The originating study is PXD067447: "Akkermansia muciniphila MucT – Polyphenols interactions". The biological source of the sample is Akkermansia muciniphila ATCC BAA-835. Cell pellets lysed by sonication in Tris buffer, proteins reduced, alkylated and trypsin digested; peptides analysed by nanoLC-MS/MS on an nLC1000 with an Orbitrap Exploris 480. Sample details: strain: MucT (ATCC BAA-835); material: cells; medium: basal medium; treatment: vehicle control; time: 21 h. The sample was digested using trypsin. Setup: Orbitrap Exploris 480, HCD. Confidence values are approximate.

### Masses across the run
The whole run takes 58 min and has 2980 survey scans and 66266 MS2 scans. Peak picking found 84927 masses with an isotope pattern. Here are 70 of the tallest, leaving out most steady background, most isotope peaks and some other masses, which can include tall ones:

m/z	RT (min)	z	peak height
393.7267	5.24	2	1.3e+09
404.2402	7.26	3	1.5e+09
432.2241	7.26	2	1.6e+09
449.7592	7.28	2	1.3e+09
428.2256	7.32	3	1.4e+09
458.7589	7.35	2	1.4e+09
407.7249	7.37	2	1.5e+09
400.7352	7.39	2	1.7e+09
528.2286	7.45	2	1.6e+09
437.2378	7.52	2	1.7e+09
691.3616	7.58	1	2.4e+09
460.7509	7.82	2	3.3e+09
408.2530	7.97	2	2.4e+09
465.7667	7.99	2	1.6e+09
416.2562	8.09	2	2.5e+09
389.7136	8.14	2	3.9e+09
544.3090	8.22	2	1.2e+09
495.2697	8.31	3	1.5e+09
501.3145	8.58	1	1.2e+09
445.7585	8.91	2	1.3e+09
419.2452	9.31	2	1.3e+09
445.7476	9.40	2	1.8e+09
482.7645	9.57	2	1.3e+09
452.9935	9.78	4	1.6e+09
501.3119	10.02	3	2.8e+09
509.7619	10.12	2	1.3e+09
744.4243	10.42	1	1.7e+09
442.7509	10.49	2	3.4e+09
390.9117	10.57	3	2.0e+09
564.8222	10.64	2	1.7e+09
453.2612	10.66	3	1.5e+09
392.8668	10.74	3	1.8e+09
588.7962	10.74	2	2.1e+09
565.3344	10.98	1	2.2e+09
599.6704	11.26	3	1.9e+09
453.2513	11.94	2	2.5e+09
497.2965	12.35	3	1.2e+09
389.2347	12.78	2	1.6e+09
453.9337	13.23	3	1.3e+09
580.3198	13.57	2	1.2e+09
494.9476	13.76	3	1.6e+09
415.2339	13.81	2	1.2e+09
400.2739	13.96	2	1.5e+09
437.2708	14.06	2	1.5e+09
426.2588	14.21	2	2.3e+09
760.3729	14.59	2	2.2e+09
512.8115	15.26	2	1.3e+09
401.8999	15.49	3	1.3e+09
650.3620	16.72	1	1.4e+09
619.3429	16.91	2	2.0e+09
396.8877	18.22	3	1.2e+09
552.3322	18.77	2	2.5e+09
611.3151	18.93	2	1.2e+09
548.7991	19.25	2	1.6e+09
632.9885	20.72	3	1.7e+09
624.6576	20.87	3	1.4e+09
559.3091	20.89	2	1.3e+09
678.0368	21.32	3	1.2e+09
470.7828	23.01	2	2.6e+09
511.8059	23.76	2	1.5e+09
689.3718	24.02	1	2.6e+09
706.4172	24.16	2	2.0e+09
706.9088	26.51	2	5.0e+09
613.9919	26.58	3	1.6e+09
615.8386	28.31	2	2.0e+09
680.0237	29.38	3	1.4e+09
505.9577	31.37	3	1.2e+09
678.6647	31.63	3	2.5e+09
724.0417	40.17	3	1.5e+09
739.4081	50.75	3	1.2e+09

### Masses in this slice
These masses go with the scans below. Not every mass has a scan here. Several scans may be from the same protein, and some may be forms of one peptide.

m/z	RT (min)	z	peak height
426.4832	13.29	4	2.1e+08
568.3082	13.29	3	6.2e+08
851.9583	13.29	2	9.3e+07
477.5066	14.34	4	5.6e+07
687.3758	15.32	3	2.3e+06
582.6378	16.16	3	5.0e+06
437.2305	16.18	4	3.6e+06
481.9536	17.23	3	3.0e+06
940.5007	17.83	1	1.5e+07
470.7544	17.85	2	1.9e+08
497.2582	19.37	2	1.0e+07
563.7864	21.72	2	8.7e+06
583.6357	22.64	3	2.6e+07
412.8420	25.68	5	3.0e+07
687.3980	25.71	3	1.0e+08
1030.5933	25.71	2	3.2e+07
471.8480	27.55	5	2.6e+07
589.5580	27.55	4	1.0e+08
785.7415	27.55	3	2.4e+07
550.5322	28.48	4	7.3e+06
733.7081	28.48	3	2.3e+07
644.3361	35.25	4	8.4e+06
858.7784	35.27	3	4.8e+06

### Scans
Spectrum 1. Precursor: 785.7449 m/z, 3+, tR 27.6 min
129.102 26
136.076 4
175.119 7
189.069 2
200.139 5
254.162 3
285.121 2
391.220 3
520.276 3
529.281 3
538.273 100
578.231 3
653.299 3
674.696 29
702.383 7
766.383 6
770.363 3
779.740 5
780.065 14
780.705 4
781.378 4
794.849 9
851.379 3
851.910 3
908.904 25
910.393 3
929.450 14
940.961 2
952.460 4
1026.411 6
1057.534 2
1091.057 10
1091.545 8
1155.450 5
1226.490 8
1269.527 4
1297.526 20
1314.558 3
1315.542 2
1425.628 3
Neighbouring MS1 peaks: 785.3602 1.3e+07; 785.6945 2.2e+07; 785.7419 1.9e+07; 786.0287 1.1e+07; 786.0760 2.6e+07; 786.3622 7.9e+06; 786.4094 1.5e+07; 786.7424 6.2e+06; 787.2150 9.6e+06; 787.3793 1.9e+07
Candidate: AFDYRAIDRSSQEIVETAKR
Certainty: fairly confident
Source protein: Small ribosomal subunit protein uS10 (rpsJ, B2UMU1)
Fragment assignments: 136.076 imm(Y), 175.119 y1, 653.299 b5, 674.696 y17+++, 702.383 y12++, 770.363 b13++, 779.740 p-H2O+++, 780.065 p-NH3+++, 940.961 b16++, 952.460 b8, 1091.057 b19++

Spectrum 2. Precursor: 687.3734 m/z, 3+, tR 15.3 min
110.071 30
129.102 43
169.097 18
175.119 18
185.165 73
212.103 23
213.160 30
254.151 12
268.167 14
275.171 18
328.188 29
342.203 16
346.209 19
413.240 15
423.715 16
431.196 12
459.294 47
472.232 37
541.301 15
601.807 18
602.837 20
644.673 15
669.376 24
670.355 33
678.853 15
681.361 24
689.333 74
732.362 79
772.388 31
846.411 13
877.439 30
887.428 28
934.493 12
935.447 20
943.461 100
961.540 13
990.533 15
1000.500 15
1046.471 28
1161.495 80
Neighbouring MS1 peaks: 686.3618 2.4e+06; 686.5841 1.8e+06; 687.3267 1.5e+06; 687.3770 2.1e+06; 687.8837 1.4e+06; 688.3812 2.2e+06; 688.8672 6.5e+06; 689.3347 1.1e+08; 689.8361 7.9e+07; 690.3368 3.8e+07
Candidate: AIDRSSQEIVETAKRTGAK
Certainty: tentative
Source protein: Small ribosomal subunit protein uS10 (rpsJ, B2UMU1), if the peptide is right
Fragment assignments: 129.102 y1-H2O, 275.171 y3, 681.361 p-H2O+++, 887.428 b8, 961.540 y9, 1000.500 b9
Another precursor seems to contribute: VIDCPNPSSGQTR, charge 2, m/z 687.33; its peaks: 175.119 y1, 213.160 b2, 328.188 b3, 431.196 b4, 732.362 y7, 846.411 y8, 943.461 y9, 1046.471 y10, 1161.495 y11

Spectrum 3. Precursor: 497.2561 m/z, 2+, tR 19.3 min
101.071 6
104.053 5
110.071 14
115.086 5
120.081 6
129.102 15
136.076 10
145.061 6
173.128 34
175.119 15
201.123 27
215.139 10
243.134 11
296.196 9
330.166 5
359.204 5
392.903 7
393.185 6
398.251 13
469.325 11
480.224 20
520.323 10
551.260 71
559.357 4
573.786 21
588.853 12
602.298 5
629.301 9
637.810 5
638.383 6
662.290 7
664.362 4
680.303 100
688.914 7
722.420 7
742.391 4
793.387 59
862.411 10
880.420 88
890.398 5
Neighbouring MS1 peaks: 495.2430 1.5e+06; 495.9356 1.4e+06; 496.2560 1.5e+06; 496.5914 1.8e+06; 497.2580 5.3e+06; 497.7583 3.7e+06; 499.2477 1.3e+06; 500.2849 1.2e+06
Candidate: ISIEASSMR
Certainty: confident
Source protein: Uncharacterized protein (Amuc_1181, B2URC1)
Fragment assignments: 104.053 imm(M), 173.128 a2, 175.119 y1, 201.123 b2, 215.139 internal IE-CO, 243.134 internal IE, 296.196 b3-H2O, 330.166 internal SIE, 480.224 y4, 551.260 y5, 662.290 y6-H2O, 680.303 y6, 793.387 y7, 862.411 y8-H2O, 880.420 y8

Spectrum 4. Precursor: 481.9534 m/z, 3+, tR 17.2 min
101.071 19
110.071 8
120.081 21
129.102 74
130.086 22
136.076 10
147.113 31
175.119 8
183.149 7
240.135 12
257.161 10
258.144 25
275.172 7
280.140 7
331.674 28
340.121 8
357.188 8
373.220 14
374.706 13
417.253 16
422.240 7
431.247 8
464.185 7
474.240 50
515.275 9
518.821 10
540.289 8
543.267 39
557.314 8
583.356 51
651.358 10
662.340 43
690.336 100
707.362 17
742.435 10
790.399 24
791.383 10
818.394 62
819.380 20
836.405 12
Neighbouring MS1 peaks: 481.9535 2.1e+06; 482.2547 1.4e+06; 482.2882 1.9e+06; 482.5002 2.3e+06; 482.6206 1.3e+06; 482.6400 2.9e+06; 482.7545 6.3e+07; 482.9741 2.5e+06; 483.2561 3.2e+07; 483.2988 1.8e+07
Candidate: TGAKVHGPIPLPTR
Certainty: fairly confident
Source protein: Small ribosomal subunit protein uS10 (rpsJ, B2UMU1)
Fragment assignments: 110.071 imm(H), 175.119 y1, 373.220 y3, 374.706 b8++, 431.247 b9++, 583.356 y5, 651.358 b7
Another precursor seems to contribute: AREWFQK, charge 2, m/z 482.75; its peaks: 147.113 y1, 275.172 y2, 357.188 b3, 422.240 y3, 543.267 b4, 690.336 b5, 818.394 b6

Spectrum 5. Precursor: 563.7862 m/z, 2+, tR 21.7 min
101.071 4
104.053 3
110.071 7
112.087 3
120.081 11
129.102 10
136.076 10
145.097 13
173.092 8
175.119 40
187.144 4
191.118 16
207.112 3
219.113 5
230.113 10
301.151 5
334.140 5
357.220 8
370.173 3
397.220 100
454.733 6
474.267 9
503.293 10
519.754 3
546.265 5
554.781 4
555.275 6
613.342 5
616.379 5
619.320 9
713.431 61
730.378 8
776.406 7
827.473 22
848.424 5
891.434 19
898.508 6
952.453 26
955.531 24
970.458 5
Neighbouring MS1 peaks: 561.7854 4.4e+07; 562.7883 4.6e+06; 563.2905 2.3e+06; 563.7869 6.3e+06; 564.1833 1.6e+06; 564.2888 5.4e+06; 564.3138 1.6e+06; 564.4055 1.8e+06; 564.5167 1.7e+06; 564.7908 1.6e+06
Candidate: AFDYRAIDR
Certainty: confident
Source protein: Small ribosomal subunit protein uS10 (rpsJ, B2UMU1)
Fragment assignments: 112.087 imm(R-NH3), 120.081 imm(F), 136.076 imm(Y), 175.119 y1, 191.118 a2, 219.113 b2, 334.140 b3, 397.220 y6++, 454.733 y7++, 474.267 y4, 519.754 y8-NH3++, 554.781 p-H2O++, 555.275 p-NH3++, 613.342 y5-NH3, 776.406 y6-NH3, 891.434 y7-NH3, 952.453 b8

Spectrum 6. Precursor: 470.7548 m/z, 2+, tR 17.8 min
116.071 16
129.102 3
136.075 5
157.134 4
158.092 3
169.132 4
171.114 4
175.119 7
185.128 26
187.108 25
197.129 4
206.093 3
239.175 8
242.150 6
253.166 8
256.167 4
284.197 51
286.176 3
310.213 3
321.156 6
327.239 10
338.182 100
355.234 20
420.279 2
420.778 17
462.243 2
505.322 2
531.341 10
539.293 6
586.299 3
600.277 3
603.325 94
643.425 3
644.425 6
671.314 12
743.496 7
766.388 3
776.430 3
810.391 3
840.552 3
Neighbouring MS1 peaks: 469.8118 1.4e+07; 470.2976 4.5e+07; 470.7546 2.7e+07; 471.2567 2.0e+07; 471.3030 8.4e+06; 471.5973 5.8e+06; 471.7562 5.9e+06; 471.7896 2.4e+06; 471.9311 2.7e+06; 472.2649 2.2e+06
Candidate: LRAFDYR
Certainty: confident
Source protein: Small ribosomal subunit protein uS10 (rpsJ, B2UMU1)
Fragment assignments: 136.075 imm(Y), 158.092 y1-NH3, 175.119 y1, 253.166 b2-NH3, 321.156 y2-NH3, 338.182 y2, 462.243 p-NH3++, 586.299 b5-NH3, 600.277 y4, 603.325 b5, 671.314 y5, 766.388 b6, 810.391 y6-NH3

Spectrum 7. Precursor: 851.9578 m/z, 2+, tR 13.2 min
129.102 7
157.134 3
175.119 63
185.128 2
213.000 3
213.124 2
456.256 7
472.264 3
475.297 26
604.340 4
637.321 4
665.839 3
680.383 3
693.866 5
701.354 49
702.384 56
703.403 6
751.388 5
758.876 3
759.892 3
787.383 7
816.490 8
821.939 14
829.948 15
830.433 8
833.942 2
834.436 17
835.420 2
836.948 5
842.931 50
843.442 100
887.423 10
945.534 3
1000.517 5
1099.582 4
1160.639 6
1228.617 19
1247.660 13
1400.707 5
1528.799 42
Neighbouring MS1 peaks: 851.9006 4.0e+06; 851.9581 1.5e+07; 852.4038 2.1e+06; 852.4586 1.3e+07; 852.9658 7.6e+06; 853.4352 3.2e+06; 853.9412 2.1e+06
Candidate: AIDRSSQEIVETAKR
Certainty: confident
Source protein: Small ribosomal subunit protein uS10 (rpsJ, B2UMU1)
Fragment assignments: 157.134 a2, 175.119 y1, 185.128 b2, 456.256 b4, 475.297 y4, 604.340 y5, 693.866 y12-NH3++, 702.384 y12++, 703.403 y6, 751.388 y13-NH3++, 759.892 y13++, 816.490 y7, 843.442 p-NH3++, 887.423 b8, 945.534 y8, 1000.517 b9, 1099.582 b10, 1160.639 y10, 1228.617 b11, 1247.660 y11, 1400.707 b13, 1528.799 b14

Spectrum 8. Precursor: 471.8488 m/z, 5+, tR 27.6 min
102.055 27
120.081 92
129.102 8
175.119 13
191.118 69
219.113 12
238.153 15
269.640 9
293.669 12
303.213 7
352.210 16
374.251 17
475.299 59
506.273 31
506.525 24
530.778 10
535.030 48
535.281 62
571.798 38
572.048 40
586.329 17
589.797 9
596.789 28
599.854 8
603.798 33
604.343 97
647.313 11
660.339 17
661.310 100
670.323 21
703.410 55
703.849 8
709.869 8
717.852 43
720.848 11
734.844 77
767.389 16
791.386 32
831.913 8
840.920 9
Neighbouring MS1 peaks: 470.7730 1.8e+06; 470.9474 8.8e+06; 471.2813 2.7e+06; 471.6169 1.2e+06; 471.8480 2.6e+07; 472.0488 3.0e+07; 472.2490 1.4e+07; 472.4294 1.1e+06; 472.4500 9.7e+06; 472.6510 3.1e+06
Relative to scan 7, this peptide measures about 652.31 Da heavier. Shared peaks include that scan's y1, y4, y5 and y6.
Candidate: AFDYRAIDRSSQEIVETAKR
Certainty: fairly confident
Source protein: Small ribosomal subunit protein uS10 (rpsJ, B2UMU1)
Fragment assignments: 102.055 imm(E), 120.081 imm(F), 175.119 y1, 191.118 a2, 219.113 b2, 238.153 y4++, 293.669 y5-H2O++, 303.213 y2, 352.210 y6++, 374.251 y3, 475.299 y4, 586.329 y5-H2O, 604.343 y5, 703.410 y6

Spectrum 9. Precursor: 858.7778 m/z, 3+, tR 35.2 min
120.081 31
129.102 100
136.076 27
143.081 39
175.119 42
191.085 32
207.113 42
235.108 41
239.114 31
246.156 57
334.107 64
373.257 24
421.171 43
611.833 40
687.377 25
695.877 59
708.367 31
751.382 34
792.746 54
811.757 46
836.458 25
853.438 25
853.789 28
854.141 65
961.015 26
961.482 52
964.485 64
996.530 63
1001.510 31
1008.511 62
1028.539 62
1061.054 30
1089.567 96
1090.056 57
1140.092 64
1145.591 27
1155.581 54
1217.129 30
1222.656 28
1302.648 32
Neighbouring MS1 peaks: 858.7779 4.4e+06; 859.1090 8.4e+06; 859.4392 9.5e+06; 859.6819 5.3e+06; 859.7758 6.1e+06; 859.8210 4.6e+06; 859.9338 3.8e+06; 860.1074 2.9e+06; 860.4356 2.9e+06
Candidate: AAGPTGEADIIRSLNESDDFVLKR
Certainty: tentative
Source protein: HEAT repeat domain-containing protein (Amuc_0420, B2UNE6), if the peptide is right
Fragment assignments: 120.081 imm(F), 143.081 b2, 175.119 y1

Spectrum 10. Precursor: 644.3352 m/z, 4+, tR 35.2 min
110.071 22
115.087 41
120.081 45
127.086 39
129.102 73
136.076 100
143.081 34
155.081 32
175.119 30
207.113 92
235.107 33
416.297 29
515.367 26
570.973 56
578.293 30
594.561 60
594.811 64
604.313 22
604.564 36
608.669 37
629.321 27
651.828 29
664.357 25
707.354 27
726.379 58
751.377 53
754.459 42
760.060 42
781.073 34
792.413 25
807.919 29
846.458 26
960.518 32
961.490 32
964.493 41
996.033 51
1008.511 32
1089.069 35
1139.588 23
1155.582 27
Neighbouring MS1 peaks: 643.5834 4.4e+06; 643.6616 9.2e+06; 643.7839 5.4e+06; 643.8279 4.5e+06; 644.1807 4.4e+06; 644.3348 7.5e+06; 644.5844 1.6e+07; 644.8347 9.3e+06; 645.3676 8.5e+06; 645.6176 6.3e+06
Candidate: AAGPTGEADIIRSLNESDDFVLKR
Certainty: fairly confident
Source protein: HEAT repeat domain-containing protein (Amuc_0420, B2UNE6)
Fragment assignments: 115.087 a2, 120.081 imm(F), 143.081 b2, 175.119 y1, 416.297 y3, 515.367 y4, 594.561 y21++++, 594.811 y21++++ iso1, 664.357 y17+++, 726.379 y19+++, 760.060 y20+++, 792.413 y21+++, 846.458 y14++, 960.518 y16++, 996.033 y17++, 1089.069 y19++, 1139.588 y20++

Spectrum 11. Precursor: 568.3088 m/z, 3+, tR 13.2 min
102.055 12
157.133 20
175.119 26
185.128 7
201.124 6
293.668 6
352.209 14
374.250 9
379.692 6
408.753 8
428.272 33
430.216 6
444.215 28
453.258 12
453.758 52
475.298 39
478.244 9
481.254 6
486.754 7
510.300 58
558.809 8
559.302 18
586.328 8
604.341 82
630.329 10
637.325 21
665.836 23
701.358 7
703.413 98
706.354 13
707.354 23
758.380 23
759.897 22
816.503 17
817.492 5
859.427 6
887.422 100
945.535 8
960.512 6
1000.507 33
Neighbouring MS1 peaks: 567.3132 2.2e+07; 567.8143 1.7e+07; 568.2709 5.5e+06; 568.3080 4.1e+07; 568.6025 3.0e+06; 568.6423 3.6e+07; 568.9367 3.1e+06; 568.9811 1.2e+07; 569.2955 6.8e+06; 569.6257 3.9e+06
The same neutral mass as scan 7, at another charge and at about the same time. The peaks in common include scan 7's b8, b9, y1, y4, y5, y6, y8 and y13++.
Candidate: AIDRSSQEIVETAKR
Certainty: confident
Source protein: Small ribosomal subunit protein uS10 (rpsJ, B2UMU1)
Fragment assignments: 102.055 imm(E), 157.133 a2, 175.119 y1, 185.128 b2, 293.668 y5-H2O++, 352.209 y6++, 374.250 y3, 379.692 b7++, 408.753 y7++, 444.215 b8++, 475.298 y4, 586.328 y5-H2O, 604.341 y5, 703.413 y6, 758.380 b7, 759.897 y13++, 859.427 a8, 887.422 b8, 945.535 y8, 1000.507 b9

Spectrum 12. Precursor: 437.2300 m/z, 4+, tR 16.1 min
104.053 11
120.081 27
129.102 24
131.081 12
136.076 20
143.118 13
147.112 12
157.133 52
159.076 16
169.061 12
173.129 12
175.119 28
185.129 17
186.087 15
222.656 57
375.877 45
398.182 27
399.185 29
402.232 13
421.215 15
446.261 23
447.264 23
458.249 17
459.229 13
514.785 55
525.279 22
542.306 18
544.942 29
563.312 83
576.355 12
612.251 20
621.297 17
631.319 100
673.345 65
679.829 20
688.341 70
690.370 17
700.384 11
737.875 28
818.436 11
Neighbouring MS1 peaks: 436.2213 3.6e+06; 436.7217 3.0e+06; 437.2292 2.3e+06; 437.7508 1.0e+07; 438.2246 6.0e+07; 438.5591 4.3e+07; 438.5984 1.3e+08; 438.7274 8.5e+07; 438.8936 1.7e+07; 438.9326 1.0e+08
Candidate: LSAVNPDKMRGEVSSR
Certainty: fairly confident
Source protein: HEAT repeat domain-containing protein (Amuc_0420, B2UNE6)
Fragment assignments: 104.053 imm(M), 173.129 a2, 175.119 y1, 421.215 y11+++, 459.229 y12+++, 525.279 y9++, 544.942 y15+++, 631.319 y11++, 679.829 y12-NH3++, 688.341 y12++, 737.875 y13++

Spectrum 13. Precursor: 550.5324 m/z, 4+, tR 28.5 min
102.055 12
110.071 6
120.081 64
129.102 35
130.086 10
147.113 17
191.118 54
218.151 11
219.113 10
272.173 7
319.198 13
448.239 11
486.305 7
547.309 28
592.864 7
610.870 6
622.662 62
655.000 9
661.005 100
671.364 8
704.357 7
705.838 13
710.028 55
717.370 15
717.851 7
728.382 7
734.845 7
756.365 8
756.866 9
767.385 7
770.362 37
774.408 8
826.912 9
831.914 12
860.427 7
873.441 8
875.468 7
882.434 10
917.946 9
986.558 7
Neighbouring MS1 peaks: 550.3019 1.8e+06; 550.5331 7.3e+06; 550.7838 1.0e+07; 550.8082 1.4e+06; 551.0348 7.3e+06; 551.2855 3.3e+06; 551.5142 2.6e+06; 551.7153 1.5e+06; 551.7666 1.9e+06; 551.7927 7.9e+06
Against scan 8, the neutral mass is about 156.11 Da lighter. The peaks in common include that scan's b2. Shifted by that mass: scan 8's y4 to 319.198 (y3 here), y5 to 448.239 (y4 here), y6 to 547.309 (y5 here).
Candidate: AFDYRAIDRSSQEIVETAK
Certainty: confident
Source protein: Small ribosomal subunit protein uS10 (rpsJ, B2UMU1)
Fragment assignments: 102.055 imm(E), 120.081 imm(F), 129.102 y1-H2O, 130.086 y1-NH3, 147.113 y1, 191.118 a2, 218.151 y2, 219.113 b2, 319.198 y3, 448.239 y4, 547.309 y5, 622.662 y16+++, 661.005 y17+++, 705.838 b12++, 710.028 y18+++, 770.362 b13++, 826.912 b14++

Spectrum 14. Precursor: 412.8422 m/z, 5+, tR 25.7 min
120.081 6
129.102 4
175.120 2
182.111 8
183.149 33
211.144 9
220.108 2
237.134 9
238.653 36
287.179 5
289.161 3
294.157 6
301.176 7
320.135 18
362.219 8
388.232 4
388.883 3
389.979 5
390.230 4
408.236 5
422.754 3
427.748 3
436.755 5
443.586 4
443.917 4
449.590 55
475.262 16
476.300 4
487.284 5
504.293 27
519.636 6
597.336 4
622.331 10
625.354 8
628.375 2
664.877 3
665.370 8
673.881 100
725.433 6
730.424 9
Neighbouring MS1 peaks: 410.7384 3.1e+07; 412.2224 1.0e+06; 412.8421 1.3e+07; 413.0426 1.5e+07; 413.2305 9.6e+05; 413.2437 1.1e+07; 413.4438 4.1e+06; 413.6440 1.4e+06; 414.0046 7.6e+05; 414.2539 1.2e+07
Candidate: VHGPIPLPTRIEKFSVNR
Certainty: confident
Source protein: Small ribosomal subunit protein uS10 (rpsJ, B2UMU1)
Fragment assignments: 120.081 imm(F), 175.120 y1, 183.149 internal PI-CO, 211.144 internal PI, 237.134 b2, 289.161 y2, 294.157 b3, 301.176 b6++, 388.232 y3, 449.590 y11+++, 475.262 y4, 476.300 a5, 487.284 y12+++, 504.293 b5, 519.636 y13+++, 597.336 internal PTRIE, 622.331 y5, 625.354 y10++, 664.877 y11-H2O++, 665.370 y11-NH3++, 673.881 y11++, 725.433 internal PTRIEK, 730.424 y12++

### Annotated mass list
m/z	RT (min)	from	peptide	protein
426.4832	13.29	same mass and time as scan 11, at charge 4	AIDRSSQEIVETAKR	rpsJ
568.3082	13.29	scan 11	AIDRSSQEIVETAKR	rpsJ
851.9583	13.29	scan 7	AIDRSSQEIVETAKR	rpsJ
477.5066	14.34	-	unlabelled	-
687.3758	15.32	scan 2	AIDRSSQEIVETAKRTGAK (uncertain)	rpsJ, if the peptide is right
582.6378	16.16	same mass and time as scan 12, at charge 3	LSAVNPDKMRGEVSSR	HEAT repeat domain-containing protein (B2UNE6)
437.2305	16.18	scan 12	LSAVNPDKMRGEVSSR	HEAT repeat domain-containing protein (B2UNE6)
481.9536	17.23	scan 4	TGAKVHGPIPLPTR	rpsJ
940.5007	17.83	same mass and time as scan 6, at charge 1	LRAFDYR	rpsJ
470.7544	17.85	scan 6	LRAFDYR	rpsJ
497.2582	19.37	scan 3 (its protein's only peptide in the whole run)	ISIEASSMR	Uncharacterized protein (B2URC1) (rests on one peptide)
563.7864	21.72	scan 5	AFDYRAIDR	rpsJ
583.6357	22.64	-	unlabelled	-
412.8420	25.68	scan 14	VHGPIPLPTRIEKFSVNR	rpsJ
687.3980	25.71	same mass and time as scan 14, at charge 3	VHGPIPLPTRIEKFSVNR	rpsJ
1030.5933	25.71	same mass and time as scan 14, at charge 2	VHGPIPLPTRIEKFSVNR	rpsJ
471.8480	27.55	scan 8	AFDYRAIDRSSQEIVETAKR	rpsJ
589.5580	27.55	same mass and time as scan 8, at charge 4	AFDYRAIDRSSQEIVETAKR	rpsJ
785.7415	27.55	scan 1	AFDYRAIDRSSQEIVETAKR	rpsJ
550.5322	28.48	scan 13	AFDYRAIDRSSQEIVETAK	rpsJ
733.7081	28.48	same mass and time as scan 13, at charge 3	AFDYRAIDRSSQEIVETAK	rpsJ
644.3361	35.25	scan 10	AAGPTGEADIIRSLNESDDFVLKR	HEAT repeat domain-containing protein (B2UNE6)
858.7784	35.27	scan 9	AAGPTGEADIIRSLNESDDFVLKR (uncertain)	HEAT repeat domain-containing protein (B2UNE6), if the peptide is right

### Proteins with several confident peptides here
- Scans 1, 4, 5, 6, 7, 8, 11, 13 and 14: 7 peptides of Small ribosomal subunit protein uS10 (rpsJ, B2UMU1). These scans cover residues 10-53 of its 102 residues. Scan 2 may belong here too.
- Scans 10 and 12: 2 peptides of HEAT repeat domain-containing protein (Amuc_0420, B2UNE6). These scans cover residues 324-339 and 428-451 of its 505 residues. Scan 9 may belong here too.